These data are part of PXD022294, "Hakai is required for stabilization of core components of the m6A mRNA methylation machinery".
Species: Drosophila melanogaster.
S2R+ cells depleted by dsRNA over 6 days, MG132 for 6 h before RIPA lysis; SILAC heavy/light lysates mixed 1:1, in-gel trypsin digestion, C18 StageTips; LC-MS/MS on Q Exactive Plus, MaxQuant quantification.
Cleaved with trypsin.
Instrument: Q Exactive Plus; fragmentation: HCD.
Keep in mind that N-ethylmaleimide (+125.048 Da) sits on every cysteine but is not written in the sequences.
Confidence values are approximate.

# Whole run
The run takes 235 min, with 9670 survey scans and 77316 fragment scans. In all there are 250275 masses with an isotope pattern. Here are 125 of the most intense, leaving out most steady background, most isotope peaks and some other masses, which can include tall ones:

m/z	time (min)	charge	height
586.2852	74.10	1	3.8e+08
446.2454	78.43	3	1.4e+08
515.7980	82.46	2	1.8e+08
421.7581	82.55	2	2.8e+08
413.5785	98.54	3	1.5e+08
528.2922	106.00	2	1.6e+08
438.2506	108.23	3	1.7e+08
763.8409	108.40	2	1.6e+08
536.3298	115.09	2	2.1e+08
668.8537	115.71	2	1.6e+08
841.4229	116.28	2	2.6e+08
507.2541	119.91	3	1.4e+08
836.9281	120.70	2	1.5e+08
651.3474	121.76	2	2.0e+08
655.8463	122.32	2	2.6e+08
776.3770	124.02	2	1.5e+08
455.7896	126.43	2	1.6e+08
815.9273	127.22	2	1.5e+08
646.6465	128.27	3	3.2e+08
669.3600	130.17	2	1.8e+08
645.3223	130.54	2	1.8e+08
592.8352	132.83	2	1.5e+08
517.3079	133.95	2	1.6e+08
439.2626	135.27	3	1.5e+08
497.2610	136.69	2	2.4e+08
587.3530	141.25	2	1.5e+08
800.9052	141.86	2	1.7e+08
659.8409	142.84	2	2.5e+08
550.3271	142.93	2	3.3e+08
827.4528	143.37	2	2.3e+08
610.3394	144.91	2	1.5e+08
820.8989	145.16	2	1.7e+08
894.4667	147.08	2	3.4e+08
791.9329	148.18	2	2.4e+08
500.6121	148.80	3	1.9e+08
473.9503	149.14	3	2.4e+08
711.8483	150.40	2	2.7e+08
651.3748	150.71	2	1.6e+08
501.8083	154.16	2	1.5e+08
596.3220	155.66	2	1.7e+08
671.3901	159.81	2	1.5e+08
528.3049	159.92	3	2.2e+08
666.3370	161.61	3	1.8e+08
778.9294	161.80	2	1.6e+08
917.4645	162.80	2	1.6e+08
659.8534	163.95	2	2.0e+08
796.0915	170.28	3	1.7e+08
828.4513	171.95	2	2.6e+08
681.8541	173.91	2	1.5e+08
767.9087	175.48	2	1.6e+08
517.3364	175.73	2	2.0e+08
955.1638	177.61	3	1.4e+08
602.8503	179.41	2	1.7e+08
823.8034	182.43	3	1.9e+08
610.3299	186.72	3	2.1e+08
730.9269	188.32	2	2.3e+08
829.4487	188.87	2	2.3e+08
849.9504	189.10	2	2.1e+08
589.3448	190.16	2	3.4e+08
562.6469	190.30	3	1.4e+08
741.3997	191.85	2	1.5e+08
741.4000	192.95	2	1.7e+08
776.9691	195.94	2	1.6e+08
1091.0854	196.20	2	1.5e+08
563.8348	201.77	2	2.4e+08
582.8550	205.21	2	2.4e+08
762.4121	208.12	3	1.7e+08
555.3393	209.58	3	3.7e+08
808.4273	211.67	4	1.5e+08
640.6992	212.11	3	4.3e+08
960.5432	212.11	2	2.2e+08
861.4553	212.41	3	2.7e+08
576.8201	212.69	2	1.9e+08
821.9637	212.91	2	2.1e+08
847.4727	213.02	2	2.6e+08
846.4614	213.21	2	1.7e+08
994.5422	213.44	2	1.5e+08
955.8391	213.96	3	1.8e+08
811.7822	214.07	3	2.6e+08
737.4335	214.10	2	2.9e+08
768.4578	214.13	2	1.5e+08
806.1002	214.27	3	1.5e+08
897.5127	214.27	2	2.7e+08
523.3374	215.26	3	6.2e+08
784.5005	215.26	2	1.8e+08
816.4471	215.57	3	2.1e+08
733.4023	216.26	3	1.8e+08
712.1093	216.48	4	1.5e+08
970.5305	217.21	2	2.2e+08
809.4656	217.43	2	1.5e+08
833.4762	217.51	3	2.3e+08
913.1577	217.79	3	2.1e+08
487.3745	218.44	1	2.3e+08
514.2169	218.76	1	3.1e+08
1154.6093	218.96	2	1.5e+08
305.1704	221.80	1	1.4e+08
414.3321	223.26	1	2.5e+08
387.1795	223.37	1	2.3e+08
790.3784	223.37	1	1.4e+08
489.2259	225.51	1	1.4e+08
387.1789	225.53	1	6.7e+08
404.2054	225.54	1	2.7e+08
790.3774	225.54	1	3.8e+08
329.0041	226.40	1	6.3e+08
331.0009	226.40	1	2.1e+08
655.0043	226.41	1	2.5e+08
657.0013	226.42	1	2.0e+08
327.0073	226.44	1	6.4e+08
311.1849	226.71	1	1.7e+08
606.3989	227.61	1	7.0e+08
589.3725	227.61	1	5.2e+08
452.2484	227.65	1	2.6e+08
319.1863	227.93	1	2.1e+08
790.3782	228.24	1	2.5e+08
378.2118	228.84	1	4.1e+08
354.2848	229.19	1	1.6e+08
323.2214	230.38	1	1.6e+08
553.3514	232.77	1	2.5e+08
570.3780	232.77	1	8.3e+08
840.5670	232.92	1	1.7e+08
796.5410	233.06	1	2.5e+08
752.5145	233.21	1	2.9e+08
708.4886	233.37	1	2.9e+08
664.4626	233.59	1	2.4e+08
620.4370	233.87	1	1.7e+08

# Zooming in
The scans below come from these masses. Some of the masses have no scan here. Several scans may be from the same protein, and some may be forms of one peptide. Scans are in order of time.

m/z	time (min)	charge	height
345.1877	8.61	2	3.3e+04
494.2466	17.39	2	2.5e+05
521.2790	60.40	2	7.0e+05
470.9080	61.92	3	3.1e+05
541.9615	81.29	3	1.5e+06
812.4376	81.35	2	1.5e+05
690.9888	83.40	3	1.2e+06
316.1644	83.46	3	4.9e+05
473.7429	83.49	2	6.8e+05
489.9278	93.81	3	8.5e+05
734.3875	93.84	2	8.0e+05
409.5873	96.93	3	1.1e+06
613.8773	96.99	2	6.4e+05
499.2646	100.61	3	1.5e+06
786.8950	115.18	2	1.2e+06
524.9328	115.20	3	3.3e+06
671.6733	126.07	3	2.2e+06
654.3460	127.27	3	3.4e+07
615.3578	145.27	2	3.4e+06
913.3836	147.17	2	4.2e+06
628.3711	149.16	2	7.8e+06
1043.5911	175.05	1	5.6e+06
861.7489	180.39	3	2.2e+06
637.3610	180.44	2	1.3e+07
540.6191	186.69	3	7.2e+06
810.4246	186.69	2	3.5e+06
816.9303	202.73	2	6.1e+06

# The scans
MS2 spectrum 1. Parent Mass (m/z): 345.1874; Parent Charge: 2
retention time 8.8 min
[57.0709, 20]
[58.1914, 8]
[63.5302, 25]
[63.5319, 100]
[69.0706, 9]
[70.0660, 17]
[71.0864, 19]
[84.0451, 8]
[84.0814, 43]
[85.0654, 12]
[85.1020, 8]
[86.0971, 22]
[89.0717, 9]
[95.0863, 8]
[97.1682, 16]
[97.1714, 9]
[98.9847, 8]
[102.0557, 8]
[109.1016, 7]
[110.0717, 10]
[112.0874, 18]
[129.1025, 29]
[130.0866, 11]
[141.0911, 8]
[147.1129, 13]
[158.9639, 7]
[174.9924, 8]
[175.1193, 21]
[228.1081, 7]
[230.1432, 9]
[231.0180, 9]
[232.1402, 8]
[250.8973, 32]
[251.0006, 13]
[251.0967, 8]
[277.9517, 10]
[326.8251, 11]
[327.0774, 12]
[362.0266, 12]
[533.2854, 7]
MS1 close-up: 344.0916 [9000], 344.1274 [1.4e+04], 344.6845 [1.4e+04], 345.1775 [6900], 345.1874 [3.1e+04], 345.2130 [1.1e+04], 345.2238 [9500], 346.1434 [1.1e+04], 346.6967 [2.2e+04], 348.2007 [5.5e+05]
Sequence: no confident match

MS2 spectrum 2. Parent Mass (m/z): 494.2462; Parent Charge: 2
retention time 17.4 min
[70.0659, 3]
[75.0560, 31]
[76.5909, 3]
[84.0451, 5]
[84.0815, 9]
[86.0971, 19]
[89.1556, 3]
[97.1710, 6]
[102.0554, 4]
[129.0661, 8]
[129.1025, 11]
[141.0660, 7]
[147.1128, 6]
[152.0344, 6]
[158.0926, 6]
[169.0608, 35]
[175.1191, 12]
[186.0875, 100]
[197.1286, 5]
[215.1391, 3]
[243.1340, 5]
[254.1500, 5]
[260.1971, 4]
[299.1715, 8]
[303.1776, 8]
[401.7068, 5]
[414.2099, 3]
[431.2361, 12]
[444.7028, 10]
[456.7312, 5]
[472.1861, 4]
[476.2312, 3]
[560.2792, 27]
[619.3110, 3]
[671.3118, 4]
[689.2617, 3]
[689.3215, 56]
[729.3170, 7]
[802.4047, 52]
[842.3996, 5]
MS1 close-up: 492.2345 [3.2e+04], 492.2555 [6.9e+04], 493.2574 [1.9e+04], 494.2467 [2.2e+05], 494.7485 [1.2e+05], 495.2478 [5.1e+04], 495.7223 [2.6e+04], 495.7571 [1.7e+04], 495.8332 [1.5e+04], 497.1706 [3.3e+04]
Sequence: GQIEEQQR (confidence 99%)
Peak assignments: immonium E-H2O 84.0451; immonium L/I 86.0971; immonium E 102.0554; a2 158.0926; b2-NH3 169.0608; y1 175.1191; b2 186.0875; IE-CO internal 215.1391; IE internal 243.1340; b3 299.1715; y2 303.1776; y6 2+ 401.7068; y3-NH3 414.2099; y3 431.2361; y7-H2O 2+ 456.7312; y4 560.2792; y5-H2O 671.3118; y5 689.3215; y6 802.4047

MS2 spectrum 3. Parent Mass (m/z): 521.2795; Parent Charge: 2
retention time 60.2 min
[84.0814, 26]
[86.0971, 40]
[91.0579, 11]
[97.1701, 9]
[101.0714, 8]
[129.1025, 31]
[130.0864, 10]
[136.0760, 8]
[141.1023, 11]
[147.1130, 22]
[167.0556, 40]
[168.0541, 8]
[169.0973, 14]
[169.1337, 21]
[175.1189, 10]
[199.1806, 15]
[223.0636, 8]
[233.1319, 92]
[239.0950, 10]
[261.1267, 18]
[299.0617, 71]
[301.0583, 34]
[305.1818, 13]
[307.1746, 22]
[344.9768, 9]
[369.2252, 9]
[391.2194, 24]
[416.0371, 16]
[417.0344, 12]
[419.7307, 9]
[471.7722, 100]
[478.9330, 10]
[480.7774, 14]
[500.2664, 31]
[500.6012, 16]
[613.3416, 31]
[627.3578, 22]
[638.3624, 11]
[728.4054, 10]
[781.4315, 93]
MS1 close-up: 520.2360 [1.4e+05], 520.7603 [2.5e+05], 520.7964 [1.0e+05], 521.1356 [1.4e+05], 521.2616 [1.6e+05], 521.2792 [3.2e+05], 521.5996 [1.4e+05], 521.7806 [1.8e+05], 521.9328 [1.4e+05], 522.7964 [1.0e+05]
Sequence: M(+15.99)LPAPVQNR (confidence 90%)
Peak assignments: immonium L/I 86.0971; immonium Q 101.0714; y1 175.1189; a2 233.1319; b2 261.1267; y5 2+ 307.1746; y7 2+ 391.2194; y5 613.3416; y7 781.4315

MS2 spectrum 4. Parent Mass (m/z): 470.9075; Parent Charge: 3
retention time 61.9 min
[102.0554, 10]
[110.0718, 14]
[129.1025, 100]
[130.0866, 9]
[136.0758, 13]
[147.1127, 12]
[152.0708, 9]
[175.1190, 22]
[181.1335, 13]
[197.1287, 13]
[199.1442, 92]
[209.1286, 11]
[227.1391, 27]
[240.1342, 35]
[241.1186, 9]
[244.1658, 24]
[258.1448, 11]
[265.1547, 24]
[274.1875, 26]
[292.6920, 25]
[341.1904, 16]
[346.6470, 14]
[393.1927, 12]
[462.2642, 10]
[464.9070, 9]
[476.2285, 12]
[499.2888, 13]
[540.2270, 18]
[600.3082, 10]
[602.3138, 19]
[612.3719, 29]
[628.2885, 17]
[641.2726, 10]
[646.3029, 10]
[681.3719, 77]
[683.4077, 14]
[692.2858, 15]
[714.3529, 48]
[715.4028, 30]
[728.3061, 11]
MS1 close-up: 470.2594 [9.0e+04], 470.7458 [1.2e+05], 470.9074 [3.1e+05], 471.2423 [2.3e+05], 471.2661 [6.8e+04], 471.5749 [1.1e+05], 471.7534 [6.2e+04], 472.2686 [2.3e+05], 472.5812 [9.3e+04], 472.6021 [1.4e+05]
Sequence: AGLKEIASTM(+15.99)M(+15.99)AR (confidence 99%)
Peak assignments: immonium E 102.0554; y1 175.1190; y3 393.1927; precursor-H2O 3+ 464.9070; y4-CH4SO 476.2285; b5 499.2888; y4 540.2270; b6 612.3719; y5 641.2726; b7 683.4077; y6 728.3061

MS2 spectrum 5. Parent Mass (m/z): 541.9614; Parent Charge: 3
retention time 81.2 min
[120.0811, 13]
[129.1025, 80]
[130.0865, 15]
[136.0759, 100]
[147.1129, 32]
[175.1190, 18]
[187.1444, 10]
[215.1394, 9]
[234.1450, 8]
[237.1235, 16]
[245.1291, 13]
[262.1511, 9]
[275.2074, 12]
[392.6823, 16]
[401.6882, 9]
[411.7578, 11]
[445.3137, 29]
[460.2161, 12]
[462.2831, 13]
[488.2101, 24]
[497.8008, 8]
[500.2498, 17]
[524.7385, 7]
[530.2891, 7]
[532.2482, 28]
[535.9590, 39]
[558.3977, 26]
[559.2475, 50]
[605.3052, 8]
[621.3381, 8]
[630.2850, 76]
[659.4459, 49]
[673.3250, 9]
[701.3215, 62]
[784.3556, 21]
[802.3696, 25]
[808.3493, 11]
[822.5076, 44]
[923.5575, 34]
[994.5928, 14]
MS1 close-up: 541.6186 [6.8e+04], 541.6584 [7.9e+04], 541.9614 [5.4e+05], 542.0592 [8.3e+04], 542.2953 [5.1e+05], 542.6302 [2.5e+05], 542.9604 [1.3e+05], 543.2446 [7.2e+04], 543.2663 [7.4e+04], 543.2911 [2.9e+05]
Sequence: RTDDAAATYTLGLKK (confidence 99%)
Peak assignments: y1-H2O 129.1025; y1-NH3 130.0865; immonium Y 136.0759; y1 147.1129; TL-CO internal 187.1444; TL internal 215.1394; y2 275.2074; b8-H2O 2+ 392.6823; b8 2+ 401.6882; y7 2+ 411.7578; y4 445.3137; a4 460.2161; y8 2+ 462.2831; b4 488.2101; y9 2+ 497.8008; b10-H2O 2+ 524.7385; precursor-H2O 3+ 535.9590; y5 558.3977; b5 559.2475; b6 630.2850; y6 659.4459; a7 673.3250; b7 701.3215; b8-H2O 784.3556; b8 802.3696; y7 822.5076; y8 923.5575; y9 994.5928

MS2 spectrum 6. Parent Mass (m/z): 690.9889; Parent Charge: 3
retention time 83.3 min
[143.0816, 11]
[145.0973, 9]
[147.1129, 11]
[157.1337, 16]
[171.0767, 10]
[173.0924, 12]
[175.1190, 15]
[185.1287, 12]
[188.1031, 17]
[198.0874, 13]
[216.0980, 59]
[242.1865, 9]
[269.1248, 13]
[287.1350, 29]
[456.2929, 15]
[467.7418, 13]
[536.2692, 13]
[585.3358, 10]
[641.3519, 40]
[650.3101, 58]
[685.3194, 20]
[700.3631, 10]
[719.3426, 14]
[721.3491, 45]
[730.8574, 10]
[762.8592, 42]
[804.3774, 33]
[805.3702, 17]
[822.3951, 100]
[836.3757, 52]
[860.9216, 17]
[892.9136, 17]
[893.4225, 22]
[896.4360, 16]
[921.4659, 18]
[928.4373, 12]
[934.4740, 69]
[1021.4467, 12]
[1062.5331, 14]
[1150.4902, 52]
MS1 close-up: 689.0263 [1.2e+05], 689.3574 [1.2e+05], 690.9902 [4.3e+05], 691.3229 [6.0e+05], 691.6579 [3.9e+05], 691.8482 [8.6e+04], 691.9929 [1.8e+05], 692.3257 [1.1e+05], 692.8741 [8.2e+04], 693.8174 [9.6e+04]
Sequence: NTAIM(+31.99)SEMVQPHDEPAIR (confidence 45%); or NTAIMSEM(+31.99)VQPHDEPAIR (confidence 45%)
Peak assignments, taking the likeliest candidate: y1 175.1190; a2 188.1031; b2-H2O 198.0874; b2 216.0980; b3-H2O 269.1248; b3 287.1350; y4 456.2929; y8 2+ 467.7418; y5 585.3358; precursor-NH3 3+ 685.3194; y6 700.3631; y14 2+ 836.3757; y15 2+ 892.9136; y15 2+ isotope 893.4225; y16 2+ 928.4373; y8 934.4740; y9 1062.5331

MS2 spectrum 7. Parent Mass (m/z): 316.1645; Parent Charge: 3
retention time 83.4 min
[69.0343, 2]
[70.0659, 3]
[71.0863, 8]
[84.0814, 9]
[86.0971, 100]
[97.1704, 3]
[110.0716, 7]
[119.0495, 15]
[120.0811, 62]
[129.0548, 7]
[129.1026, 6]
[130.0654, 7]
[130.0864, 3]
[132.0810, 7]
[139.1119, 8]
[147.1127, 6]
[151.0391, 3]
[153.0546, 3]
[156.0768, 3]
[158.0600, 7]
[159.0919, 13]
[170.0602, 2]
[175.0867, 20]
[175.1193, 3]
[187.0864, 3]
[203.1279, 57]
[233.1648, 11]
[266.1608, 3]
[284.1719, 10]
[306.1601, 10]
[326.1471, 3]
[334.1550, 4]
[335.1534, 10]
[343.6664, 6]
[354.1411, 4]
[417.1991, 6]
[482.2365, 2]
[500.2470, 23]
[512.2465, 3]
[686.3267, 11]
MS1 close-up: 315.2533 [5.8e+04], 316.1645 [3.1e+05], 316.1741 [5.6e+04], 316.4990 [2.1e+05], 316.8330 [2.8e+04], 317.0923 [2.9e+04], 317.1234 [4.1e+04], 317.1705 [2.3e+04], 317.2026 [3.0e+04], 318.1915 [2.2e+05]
Sequence: LFWSEHK (confidence 99%)
Peak assignments: immonium K-NH3 84.0814; immonium L/I 86.0971; immonium H 110.0716; immonium F 120.0811; y1-H2O 129.1026; y1-NH3 130.0864; y1 147.1127; immonium W 159.0919; a2 233.1648; y2-H2O 266.1608; y2 284.1719; FW-CO internal 306.1601; FW internal 334.1550; y5-NH3 2+ 335.1534; y5 2+ 343.6664; SEH internal 354.1411; y6 2+ 417.1991; y4-H2O 482.2365; y4 500.2470; y5 686.3267

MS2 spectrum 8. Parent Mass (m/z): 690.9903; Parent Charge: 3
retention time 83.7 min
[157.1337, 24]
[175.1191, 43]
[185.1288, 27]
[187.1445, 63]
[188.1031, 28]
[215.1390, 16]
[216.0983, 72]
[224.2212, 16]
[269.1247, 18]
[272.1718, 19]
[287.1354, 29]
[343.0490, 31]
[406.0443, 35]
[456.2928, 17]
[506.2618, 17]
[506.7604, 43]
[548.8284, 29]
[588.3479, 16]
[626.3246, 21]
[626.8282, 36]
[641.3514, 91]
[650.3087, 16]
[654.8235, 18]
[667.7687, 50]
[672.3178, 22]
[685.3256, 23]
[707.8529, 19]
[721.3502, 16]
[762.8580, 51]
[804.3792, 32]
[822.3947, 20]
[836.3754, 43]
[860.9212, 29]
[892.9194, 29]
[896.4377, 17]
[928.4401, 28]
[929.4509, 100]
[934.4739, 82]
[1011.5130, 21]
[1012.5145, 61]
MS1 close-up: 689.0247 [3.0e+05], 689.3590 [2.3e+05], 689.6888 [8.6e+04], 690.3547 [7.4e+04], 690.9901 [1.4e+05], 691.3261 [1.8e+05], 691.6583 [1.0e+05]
Sequence: NTAIM(+15.99)SEM(+15.99)VQPHDEPAIR (confidence 90%)
Peak assignments: y1 175.1191; a2 188.1031; b2 216.0983; b3-H2O 269.1247; b3 287.1354; y4 456.2928; y11 2+ 654.8235; y13 2+ 762.8580; y14-CH4SO 2+ 804.3792; y14 2+ 836.3754; y15-CH4SO 2+ 860.9212; y15 2+ 892.9194; y16-CH4SO 2+ 896.4377; y16 2+ 928.4401; y8 934.4739

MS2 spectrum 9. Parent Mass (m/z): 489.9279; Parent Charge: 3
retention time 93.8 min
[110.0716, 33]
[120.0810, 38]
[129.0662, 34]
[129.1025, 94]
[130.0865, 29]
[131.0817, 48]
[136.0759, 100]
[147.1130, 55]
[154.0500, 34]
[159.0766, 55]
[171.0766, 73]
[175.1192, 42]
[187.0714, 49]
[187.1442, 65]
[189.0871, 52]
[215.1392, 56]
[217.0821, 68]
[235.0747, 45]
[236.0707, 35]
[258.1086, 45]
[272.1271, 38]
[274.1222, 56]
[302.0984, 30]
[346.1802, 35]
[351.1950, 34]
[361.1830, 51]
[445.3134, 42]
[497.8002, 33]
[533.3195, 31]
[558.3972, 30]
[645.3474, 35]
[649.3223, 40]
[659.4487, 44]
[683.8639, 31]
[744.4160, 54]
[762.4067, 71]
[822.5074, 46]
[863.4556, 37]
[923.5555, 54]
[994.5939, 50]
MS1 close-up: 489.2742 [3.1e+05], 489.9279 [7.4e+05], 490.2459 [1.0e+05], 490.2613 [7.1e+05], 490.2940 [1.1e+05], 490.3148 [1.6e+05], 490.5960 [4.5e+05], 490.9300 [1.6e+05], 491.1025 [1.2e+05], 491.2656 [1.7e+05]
Compared with scan 5, this peptide measures about 156.10 Da lighter. Recurring here: that scan's y1, y4, y5, y6, y7, y8, y9 and y9 2+.
Sequence: TDDAAATYTLGLKK (confidence 99%)
Peak assignments: y1-H2O 129.1025; y1-NH3 130.0865; immonium Y 136.0759; y1 147.1130; a2 189.0871; b2 217.0821; DAA internal 258.1086; DDA internal 302.0984; y4 445.3134; y9 2+ 497.8002; y10 2+ 533.3195; y5 558.3972; y6 659.4487; y13 2+ 683.8639; y7 822.5074; y8 923.5555; y9 994.5939

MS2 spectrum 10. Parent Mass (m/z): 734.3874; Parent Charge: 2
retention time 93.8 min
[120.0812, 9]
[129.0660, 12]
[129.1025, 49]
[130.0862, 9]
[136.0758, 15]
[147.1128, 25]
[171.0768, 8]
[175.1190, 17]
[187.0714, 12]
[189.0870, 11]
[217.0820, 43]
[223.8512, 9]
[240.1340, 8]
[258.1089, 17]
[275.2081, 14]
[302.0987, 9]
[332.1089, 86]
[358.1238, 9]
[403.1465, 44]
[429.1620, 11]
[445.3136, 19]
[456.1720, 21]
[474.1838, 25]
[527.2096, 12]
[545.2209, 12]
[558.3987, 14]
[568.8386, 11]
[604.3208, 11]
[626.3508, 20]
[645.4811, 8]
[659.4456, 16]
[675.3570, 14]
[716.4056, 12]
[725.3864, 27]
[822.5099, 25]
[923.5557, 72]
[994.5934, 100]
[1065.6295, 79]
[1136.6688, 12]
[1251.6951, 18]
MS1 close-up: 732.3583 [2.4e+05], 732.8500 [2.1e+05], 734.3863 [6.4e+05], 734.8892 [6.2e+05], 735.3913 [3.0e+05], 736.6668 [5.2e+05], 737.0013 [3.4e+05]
The same neutral mass as scan 9, in a different charge state and at about the same time. Recurring here: scan 9's b2, y1, y4, y5, y6, y7, y8 and y9.
Sequence: TDDAAATYTLGLKK (confidence 99%)
Peak assignments: y1-H2O 129.1025; y1-NH3 130.0862; immonium Y 136.0758; y1 147.1128; DA internal 187.0714; a2 189.0870; b2 217.0820; DAA internal 258.1089; y2 275.2081; DDA internal 302.0987; b3 332.1089; b4 403.1465; y4 445.3136; b5-H2O 456.1720; b5 474.1838; b6-H2O 527.2096; b6 545.2209; y5 558.3987; y11 2+ 568.8386; y12 2+ 626.3508; y6 659.4456; y13-NH3 2+ 675.3570; precursor-H2O 2+ 725.3864; y7 822.5099; y8 923.5557; y9 994.5934; y10 1065.6295; y11 1136.6688; y12 1251.6951

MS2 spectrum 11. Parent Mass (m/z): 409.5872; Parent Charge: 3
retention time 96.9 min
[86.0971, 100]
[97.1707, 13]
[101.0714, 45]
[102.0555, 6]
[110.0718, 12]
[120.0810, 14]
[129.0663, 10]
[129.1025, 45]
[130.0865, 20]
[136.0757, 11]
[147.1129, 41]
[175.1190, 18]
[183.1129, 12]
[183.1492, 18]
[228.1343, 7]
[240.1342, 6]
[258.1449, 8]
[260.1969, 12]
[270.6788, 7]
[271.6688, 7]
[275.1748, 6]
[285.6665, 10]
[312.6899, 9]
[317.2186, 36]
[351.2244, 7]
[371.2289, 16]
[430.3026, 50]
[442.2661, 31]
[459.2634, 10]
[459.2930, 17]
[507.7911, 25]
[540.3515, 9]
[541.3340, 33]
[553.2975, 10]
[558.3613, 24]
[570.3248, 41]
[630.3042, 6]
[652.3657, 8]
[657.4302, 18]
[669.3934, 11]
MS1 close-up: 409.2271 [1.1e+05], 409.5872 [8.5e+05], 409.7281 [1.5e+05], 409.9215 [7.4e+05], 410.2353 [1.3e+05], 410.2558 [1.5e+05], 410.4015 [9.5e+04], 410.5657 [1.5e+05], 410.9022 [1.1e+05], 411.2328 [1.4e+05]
Sequence: KELAQVQIGLK (confidence 99%)
Peak assignments: immonium L/I 86.0971; immonium Q 101.0714; immonium E 102.0555; y1-H2O 129.1025; y1-NH3 130.0865; y1 147.1129; QV internal 228.1343; b2-H2O 240.1342; b2 258.1449; y2 260.1969; b5 2+ 285.6665; y3 317.2186; b3 371.2289; y4 430.3026; b4 442.2661; y5-NH3 541.3340; b5-NH3 553.2975; y5 558.3613; b5 570.3248; b6-NH3 652.3657; y6 657.4302; b6 669.3934

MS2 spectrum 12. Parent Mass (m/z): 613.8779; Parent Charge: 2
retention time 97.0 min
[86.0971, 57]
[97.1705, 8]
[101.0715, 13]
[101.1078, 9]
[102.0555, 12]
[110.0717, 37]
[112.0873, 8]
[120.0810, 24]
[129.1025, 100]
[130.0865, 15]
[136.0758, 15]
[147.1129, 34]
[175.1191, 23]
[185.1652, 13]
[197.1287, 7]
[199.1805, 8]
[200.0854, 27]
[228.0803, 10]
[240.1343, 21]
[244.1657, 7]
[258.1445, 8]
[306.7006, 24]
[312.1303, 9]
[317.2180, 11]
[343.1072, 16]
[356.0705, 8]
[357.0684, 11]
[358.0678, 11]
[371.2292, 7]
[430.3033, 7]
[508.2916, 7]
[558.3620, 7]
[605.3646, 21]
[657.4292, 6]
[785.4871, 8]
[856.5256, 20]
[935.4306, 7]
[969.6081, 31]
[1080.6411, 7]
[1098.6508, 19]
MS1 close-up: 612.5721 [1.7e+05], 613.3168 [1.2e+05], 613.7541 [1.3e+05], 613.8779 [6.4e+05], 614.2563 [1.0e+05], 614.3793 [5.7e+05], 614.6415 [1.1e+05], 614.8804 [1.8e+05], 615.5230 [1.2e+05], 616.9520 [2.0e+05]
The same neutral mass as scan 11, at another charge and at about the same time. The peaks in common include scan 11's b2, b3, y1, y3, y4, y5 and y6.
Sequence: KELAQVQIGLK (confidence 99%)
Peak assignments: immonium L/I 86.0971; immonium Q 101.0715; a1 101.1078; immonium E 102.0555; y1-H2O 129.1025; y1-NH3 130.0865; y1 147.1129; b2-H2O 240.1343; b2 258.1445; y3 317.2180; b3 371.2292; y4 430.3033; y5 558.3620; precursor-NH3 2+ 605.3646; y6 657.4292; y7 785.4871; y8 856.5256; y9 969.6081; b10 1080.6411; y10 1098.6508

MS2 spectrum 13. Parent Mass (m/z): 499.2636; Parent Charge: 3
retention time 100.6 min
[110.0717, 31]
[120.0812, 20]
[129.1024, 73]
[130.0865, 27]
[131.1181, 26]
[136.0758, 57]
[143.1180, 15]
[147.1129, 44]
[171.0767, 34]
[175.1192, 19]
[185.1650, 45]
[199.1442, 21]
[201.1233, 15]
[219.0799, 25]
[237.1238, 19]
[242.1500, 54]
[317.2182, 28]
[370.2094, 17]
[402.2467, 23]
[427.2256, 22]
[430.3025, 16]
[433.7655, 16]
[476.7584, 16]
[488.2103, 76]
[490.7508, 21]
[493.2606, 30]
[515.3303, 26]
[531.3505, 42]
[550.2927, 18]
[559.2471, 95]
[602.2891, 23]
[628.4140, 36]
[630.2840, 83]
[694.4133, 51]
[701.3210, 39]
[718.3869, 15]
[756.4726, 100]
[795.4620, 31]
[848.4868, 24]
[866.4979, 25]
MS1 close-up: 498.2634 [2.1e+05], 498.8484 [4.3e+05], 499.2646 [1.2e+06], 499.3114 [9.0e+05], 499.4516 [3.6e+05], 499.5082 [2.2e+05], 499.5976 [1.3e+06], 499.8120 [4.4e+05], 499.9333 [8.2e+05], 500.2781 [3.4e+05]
Relative to scan 5, the neutral mass is about 128.09 Da lighter. Recurring here: that scan's b4, b5, b6, b7 and y1. Shifted by that mass: scan 5's y4 to 317.2182 (y3 here), y5 to 430.3025 (y4 here), y6 to 531.3505 (y5 here), y7 to 694.4133 (y6 here), y8 to 795.4620 (y7 here).
Sequence: RTDDAAATYTLGLK (confidence 99%)
Peak assignments: y1-H2O 129.1024; y1-NH3 130.0865; immonium Y 136.0758; y1 147.1129; y3 317.2182; y4 430.3025; b4 488.2103; precursor-H2O 3+ 493.2606; y5 531.3505; b5 559.2471; a6 602.2891; b6 630.2840; y6 694.4133; b7 701.3210; y7 795.4620; y8-H2O 848.4868; y8 866.4979

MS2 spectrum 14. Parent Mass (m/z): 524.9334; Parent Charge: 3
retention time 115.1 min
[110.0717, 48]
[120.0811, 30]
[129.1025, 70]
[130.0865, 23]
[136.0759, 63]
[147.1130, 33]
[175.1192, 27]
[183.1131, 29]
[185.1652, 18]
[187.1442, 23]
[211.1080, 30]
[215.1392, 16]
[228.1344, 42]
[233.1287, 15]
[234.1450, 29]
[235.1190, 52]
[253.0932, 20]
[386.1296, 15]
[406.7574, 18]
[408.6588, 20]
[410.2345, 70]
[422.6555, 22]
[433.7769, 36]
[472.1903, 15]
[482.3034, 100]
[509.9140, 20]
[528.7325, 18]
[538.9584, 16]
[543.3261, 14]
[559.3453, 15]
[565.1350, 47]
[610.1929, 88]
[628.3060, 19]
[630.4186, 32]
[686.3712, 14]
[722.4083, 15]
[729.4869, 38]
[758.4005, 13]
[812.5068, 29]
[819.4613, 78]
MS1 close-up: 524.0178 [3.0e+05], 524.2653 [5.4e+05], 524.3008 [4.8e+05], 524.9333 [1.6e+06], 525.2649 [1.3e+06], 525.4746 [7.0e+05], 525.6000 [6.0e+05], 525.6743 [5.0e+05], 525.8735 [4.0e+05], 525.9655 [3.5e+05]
Sequence: CEHDPHVLLAVSK (confidence 99%)
Peak assignments: immonium H 110.0717; y1-H2O 129.1025; y1-NH3 130.0865; y1 147.1130; y2 234.1450; b6 2+ 422.6555; y8 2+ 433.7769; b7 2+ 472.1903; y9 2+ 482.3034; b8 2+ 528.7325; b4 610.1929; y6 630.4186; y7 729.4869

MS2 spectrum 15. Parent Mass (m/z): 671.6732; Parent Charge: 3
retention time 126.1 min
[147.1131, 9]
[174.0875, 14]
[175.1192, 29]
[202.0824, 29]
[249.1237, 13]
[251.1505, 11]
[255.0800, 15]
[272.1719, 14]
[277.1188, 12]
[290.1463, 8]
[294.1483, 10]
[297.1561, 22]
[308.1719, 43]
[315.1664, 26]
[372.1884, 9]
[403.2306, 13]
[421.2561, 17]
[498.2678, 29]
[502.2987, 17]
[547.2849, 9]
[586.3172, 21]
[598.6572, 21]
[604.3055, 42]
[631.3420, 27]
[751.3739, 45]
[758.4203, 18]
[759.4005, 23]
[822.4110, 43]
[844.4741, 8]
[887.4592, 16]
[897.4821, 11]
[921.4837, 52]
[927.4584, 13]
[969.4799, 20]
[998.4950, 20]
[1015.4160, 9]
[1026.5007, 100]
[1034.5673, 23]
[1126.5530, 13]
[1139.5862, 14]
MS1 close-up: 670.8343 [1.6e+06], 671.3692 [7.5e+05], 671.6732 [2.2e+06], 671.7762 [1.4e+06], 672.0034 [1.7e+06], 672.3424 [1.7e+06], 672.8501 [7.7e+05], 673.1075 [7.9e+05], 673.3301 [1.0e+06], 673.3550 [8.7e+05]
Sequence: FELLHGTEAQQQEVLDR (confidence 99%)
Peak assignments: y1 175.1192; a2 249.1237; b2 277.1188; y2 290.1463; LHG internal 308.1719; b3-H2O 372.1884; y3 403.2306; LLHG internal 421.2561; y4 502.2987; y5 631.3420; y6 759.4005; y7 887.4592; b8 927.4584; b9 998.4950; b10 1126.5530

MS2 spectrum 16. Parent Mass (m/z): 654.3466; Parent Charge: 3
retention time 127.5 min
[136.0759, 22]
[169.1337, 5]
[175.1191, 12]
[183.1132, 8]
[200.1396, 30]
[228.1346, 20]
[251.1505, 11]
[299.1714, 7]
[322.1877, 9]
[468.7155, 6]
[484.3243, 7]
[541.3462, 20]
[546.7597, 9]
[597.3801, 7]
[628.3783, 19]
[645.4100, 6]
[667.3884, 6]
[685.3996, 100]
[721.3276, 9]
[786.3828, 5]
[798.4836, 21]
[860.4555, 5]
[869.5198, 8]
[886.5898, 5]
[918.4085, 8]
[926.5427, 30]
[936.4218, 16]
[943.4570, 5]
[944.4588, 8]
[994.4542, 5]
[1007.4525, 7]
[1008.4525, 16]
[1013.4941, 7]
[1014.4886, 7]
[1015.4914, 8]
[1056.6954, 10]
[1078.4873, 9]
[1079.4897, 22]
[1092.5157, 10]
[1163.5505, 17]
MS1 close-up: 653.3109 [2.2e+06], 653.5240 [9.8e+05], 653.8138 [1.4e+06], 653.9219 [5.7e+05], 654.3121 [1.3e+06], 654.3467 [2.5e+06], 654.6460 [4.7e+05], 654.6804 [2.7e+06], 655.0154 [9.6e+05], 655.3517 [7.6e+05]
Sequence: unassigned

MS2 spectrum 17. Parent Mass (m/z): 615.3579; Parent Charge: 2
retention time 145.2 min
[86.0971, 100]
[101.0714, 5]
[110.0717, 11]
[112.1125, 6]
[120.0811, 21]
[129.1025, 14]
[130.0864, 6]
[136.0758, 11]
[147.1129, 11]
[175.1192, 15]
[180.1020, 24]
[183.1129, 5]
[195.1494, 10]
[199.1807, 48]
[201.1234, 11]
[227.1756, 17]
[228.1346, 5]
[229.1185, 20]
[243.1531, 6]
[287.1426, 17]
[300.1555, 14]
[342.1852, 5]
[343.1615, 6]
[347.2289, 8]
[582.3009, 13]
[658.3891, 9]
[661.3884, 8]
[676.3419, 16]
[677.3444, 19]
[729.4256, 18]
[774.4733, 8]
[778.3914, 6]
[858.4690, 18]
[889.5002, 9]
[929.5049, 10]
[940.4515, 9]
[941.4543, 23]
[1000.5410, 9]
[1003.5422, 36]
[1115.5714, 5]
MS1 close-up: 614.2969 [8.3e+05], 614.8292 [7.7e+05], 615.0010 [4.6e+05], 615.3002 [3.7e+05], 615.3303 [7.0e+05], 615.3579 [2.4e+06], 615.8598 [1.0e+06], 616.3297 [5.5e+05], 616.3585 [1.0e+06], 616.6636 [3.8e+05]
Sequence: LLNDLNSISLK (confidence 99%)
Peak assignments: immonium L/I 86.0971; y1-H2O 129.1025; y1-NH3 130.0864; y1 147.1129; SI-H2O internal 183.1129; a2 199.1807; SI internal 201.1234; b2 227.1756; LN internal 228.1346; DL internal 229.1185; LND internal 343.1615; y3 347.2289; y6 661.3884; y7 774.4733; y8 889.5002; y9 1003.5422

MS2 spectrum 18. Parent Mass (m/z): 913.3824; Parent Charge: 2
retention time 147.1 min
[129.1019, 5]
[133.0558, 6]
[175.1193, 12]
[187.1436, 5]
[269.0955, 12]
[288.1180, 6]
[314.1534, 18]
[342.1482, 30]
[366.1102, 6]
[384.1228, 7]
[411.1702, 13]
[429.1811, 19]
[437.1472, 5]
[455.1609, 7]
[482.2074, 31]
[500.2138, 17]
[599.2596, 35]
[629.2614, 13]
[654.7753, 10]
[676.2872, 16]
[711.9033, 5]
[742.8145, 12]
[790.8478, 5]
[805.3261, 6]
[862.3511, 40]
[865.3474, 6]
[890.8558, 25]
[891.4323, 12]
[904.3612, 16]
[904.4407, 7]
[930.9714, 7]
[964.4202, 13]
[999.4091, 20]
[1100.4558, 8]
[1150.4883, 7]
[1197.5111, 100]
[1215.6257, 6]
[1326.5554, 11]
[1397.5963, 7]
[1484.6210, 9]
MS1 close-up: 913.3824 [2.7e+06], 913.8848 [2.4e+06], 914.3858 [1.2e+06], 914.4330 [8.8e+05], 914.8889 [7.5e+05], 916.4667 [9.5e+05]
Sequence: CISAEPTHGESWCR (confidence 99%)
Peak assignments: y1 175.1193; SAE internal 288.1180; a2 314.1534; b2 342.1482; b3-H2O 411.1702; b3 429.1811; b4-H2O 482.2074; b4 500.2138; y9 2+ 599.2596; b5 629.2614; y10-H2O 2+ 654.7753; y4 676.2872; y12 2+ 742.8145; y13-NH3 2+ 790.8478; y5 805.3261; y6 862.3511; b8 964.4202; y7 999.4091; y8 1100.4558; b10 1150.4883; y9 1197.5111; y10 1326.5554; y11 1397.5963; y12 1484.6210

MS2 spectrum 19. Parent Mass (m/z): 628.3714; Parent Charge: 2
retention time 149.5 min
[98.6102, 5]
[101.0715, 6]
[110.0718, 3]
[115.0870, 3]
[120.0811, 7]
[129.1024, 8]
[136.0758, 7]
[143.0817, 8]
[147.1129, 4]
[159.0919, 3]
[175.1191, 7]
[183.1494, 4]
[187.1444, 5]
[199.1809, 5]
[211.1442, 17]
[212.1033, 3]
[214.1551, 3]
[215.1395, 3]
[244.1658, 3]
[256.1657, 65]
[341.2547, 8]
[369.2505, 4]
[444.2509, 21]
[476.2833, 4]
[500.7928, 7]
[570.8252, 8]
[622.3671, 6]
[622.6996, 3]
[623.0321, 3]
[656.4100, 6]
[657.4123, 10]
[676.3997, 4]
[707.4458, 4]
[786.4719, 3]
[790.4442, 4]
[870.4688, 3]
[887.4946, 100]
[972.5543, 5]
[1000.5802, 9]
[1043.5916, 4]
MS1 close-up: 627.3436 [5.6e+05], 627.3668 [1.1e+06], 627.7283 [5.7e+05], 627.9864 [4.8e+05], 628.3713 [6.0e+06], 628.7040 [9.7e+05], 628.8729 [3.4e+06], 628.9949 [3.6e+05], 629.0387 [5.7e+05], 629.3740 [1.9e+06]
Sequence: AALLPNSLTSIR (confidence 99%)
Peak assignments: a2 115.0870; b2 143.0817; y1 175.1191; LP-CO internal 183.1494; LT-CO internal 187.1444; LP internal 211.1442; PN internal 212.1033; LT internal 215.1395; b3 256.1657; a4 341.2547; b4 369.2505; y8 2+ 444.2509; y4 476.2833; y9 2+ 500.7928; y6 676.3997; y7 790.4442; y8-NH3 870.4688; y8 887.4946; y9 1000.5802

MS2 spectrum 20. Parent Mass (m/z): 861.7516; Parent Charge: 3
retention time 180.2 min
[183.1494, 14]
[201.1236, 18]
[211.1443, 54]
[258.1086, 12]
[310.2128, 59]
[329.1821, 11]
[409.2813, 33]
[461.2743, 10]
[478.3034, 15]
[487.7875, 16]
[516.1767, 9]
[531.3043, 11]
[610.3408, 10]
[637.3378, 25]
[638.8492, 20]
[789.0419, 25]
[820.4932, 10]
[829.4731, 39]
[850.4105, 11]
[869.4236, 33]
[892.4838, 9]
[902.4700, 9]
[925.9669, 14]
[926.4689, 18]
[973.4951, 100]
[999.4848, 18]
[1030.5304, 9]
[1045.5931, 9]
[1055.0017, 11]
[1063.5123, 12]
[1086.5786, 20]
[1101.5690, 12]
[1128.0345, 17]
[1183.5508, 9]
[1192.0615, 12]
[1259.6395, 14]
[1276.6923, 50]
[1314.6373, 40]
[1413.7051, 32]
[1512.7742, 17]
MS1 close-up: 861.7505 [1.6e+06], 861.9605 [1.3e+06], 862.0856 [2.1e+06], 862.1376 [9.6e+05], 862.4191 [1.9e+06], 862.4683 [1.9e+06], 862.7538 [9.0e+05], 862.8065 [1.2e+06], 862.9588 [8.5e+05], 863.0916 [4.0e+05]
Sequence: TVQEQM(+15.99)LSDYLSAAQDQLENKR (confidence 90%)
Peak assignments: b2 201.1236; b3 329.1821; y15 2+ 869.4236; y7 902.4700; y16 2+ 925.9669; y16 2+ isotope 926.4689; y17 2+ 999.4848; y8 1030.5304; y18-NH3 2+ 1055.0017; y18 2+ 1063.5123; y9 1101.5690; y19 2+ 1128.0345; y20-NH3 2+ 1183.5508; y20 2+ 1192.0615; y11 1259.6395

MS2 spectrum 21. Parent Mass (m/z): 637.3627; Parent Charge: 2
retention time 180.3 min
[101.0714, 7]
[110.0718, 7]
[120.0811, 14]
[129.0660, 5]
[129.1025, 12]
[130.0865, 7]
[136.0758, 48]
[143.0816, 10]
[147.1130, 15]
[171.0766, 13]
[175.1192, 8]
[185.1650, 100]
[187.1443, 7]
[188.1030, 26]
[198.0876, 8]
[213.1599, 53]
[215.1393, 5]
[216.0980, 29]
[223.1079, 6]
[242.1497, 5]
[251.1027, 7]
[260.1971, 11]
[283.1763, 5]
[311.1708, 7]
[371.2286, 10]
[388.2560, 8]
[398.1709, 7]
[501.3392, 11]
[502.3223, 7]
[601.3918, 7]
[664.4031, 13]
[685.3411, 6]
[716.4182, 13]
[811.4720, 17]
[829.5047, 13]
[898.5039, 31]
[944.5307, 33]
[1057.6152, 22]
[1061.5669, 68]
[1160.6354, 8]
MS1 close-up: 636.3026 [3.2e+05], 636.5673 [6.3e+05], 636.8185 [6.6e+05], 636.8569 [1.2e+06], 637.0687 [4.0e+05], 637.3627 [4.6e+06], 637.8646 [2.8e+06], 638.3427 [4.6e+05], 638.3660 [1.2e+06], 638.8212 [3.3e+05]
Sequence: IVYSFYLQLK (confidence 99%)
Peak assignments: immonium Q 101.0714; immonium F 120.0811; y1-H2O 129.1025; y1-NH3 130.0865; immonium Y 136.0758; y1 147.1130; a2 185.1650; b2 213.1599; YS-CO internal 223.1079; LQ internal 242.1497; YS internal 251.1027; y2 260.1971; y3-NH3 371.2286; y3 388.2560; YSF internal 398.1709; y4 501.3392; y5 664.4031; y6 811.4720; y7 898.5039; y8 1061.5669; y9 1160.6354

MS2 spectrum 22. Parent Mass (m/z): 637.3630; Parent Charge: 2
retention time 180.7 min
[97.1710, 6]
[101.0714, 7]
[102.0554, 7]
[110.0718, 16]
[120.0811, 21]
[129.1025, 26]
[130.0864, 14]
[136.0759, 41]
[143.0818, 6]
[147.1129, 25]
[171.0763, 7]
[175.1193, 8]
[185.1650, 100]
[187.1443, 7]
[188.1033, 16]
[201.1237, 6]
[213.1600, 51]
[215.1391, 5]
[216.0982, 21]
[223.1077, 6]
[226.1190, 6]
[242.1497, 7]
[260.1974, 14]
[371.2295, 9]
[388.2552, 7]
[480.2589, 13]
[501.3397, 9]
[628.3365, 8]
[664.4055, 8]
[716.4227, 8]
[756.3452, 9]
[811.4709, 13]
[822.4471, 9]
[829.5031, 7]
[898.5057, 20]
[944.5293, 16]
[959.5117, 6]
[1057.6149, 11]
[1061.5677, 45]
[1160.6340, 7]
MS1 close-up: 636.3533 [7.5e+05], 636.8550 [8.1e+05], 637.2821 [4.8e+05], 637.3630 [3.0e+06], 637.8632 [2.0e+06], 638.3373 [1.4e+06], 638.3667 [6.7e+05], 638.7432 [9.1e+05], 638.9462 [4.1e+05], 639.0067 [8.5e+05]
Same precursor as scan 21 and at about the same time. Recurring here: that scan's y2, y3, y4, y5, y6, y7, y8 and y9.
Sequence: IVYSFYLQLK (confidence 99%)
Peak assignments: immonium Q 101.0714; immonium F 120.0811; y1-H2O 129.1025; y1-NH3 130.0864; immonium Y 136.0759; y1 147.1129; a2 185.1650; b2 213.1600; LQ internal 242.1497; y2 260.1974; y3-NH3 371.2295; y3 388.2552; y4 501.3397; y5 664.4055; y6 811.4709; y7 898.5057; y8 1061.5677; y9 1160.6340

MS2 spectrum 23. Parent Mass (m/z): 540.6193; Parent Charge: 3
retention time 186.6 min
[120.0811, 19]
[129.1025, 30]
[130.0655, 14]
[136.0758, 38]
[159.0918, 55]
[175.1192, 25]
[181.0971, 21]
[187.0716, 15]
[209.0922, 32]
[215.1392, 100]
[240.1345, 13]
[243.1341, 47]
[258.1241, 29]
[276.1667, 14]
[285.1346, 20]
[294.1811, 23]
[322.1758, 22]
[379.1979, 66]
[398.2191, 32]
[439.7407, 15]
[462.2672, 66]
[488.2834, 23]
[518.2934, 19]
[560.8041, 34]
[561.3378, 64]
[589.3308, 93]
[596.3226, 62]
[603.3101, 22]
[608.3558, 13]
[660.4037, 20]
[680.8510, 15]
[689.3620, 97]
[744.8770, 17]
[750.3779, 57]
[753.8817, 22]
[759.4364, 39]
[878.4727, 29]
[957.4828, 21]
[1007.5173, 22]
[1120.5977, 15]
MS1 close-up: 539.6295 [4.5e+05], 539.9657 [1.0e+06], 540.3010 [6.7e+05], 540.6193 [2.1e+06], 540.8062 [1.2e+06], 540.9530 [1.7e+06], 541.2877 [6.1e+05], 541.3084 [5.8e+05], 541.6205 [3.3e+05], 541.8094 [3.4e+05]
Sequence: LEWALEKFDEALR (confidence 99%)
Peak assignments: immonium F 120.0811; immonium W 159.0918; y1 175.1192; a2 215.1392; b2 243.1341; WA internal 258.1241; y7 2+ 439.7407; y4 488.2834; y9 2+ 560.8041; y10 2+ 596.3226; y5 603.3101; y11-NH3 2+ 680.8510; y11 2+ 689.3620; y12-H2O 2+ 744.8770; y6 750.3779; y12 2+ 753.8817; y7 878.4727; y8 1007.5173; y9 1120.5977
Probable second peptide in the scan: FHIPLYGEVVSLSR, 3+, precursor 539.63. Ions: b2 285.1346; b3 398.2191; y4 462.2672; y5 561.3378; b5 608.3558; y6 660.4037; b8 957.4828

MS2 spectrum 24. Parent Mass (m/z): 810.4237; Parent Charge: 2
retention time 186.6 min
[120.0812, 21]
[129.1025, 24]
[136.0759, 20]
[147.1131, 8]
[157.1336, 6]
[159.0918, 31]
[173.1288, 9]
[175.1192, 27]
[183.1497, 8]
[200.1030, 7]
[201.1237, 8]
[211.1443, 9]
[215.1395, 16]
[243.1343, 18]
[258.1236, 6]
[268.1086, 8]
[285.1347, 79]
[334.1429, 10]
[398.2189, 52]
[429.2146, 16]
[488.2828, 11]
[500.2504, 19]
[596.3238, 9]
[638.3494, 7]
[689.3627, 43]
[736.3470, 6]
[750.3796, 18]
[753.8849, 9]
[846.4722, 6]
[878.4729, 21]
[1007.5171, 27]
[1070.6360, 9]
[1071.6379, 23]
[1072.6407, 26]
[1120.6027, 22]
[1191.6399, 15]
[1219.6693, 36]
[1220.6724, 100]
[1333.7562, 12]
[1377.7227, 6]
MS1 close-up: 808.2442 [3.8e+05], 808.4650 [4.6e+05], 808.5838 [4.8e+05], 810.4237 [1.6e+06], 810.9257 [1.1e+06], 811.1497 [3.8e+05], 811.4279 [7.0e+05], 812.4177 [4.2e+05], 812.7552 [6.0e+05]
The same neutral mass as scan 23, in a different charge state and at about the same time. Shared peaks include that scan's y4, y6, y7, y8, y9, y10 2+, y11 2+ and y12 2+.
Sequence: LEWALEKFDEALR (confidence 99%)
Peak assignments: immonium F 120.0812; immonium W 159.0918; y1 175.1192; a2 215.1395; b2 243.1343; WA internal 258.1236; b3 429.2146; y4 488.2828; b4 500.2504; y10 2+ 596.3238; y11 2+ 689.3627; y6 750.3796; y12 2+ 753.8849; y7 878.4729; y8 1007.5171; y9 1120.6027; y10 1191.6399; y11 1377.7227

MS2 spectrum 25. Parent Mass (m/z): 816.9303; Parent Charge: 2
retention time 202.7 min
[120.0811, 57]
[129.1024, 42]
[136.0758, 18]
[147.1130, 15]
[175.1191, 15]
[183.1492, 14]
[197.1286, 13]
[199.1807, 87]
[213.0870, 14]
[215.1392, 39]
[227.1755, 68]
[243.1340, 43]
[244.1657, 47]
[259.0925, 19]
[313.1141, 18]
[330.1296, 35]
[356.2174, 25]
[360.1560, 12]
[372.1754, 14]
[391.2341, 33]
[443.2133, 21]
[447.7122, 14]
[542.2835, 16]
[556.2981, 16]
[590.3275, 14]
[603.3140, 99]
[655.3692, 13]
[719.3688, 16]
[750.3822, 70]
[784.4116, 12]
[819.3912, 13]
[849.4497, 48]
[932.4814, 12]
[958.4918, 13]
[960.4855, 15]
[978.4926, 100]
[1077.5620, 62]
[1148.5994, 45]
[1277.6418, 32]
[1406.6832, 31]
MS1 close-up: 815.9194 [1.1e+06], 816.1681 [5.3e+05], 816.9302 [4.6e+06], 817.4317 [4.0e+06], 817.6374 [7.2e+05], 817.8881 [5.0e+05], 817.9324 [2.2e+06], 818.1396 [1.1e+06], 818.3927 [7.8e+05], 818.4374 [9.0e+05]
Sequence: LLEEAVEVFPDFPK (confidence 99%)
Peak assignments: immonium F 120.0811; y1-H2O 129.1024; y1 147.1130; a2 199.1807; PD internal 213.0870; LE-CO internal 215.1392; b2 227.1755; LE internal 243.1340; y2 244.1657; EE internal 259.0925; EEA internal 330.1296; b3 356.2174; FPD internal 360.1560; LEE internal 372.1754; y3 391.2341; LEEA internal 443.2133; b5 556.2981; y5 603.3140; b6 655.3692; y6 750.3822; b7 784.4116; y7 849.4497; y8-H2O 960.4855; y8 978.4926; y9 1077.5620; y10 1148.5994; y11 1277.6418; y12 1406.6832

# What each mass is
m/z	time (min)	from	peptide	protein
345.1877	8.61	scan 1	unlabelled	-
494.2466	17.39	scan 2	GQIEEQQR	Prp6
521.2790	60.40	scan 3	M(+15.99)LPAPVQNR	Nap1
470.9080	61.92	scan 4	AGLKEIASTM(+15.99)M(+15.99)AR	Prp6
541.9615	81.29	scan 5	RTDDAAATYTLGLKK	Prp6
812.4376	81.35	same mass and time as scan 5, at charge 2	RTDDAAATYTLGLKK	Prp6
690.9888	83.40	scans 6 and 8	NTAIM(+15.99)SEM(+15.99)VQPHDEPAIR	Nap1
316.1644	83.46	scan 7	LFWSEHK	Prp6
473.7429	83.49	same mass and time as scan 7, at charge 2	LFWSEHK	Prp6
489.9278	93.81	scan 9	TDDAAATYTLGLKK	Prp6
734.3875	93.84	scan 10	TDDAAATYTLGLKK	Prp6
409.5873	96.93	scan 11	KELAQVQIGLK	kibra
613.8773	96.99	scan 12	KELAQVQIGLK	kibra
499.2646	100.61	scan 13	RTDDAAATYTLGLK	Prp6
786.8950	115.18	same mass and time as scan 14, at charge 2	CEHDPHVLLAVSK	Prp6
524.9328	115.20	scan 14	CEHDPHVLLAVSK	Prp6
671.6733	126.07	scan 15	FELLHGTEAQQQEVLDR	Prp6
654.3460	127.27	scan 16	unlabelled	-
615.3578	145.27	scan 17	LLNDLNSISLK	kibra
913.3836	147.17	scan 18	CISAEPTHGESWCR	Prp6
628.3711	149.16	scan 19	AALLPNSLTSIR	kibra
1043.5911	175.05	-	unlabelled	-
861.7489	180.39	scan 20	TVQEQM(+15.99)LSDYLSAAQDQLENKR	kibra
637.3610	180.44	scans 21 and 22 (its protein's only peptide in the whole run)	IVYSFYLQLK	GEO08273p1 (Q7JYX3) (rests on one peptide)
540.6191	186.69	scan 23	LEWALEKFDEALR	Prp6
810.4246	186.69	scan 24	LEWALEKFDEALR	Prp6
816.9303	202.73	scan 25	LLEEAVEVFPDFPK	Prp6

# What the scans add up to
- Scans 2, 4, 5, 7, 9, 10, 13, 14, 15, 18, 23, 24 and 25: 11 peptides of Pre-mRNA-processing factor 6 (Prp6, Q9VVU6). These scans cover residues 674-700, 706-728, 780-792, 827-846 and 874-904 of its 931 residues.
- Scans 3, 6 and 8: 2 peptides of Nucleosome assembly protein NAP-1 (Nap1, Q24150). These scans cover residues 48-56 and 156-173 of its 370 residues.
- Scans 11, 12, 17, 19 and 20: 4 peptides of Protein kibra (kibra, Q9VFG8). These scans cover residues 138-159, 386-396, 690-700 and 735-746 of its 1288 residues.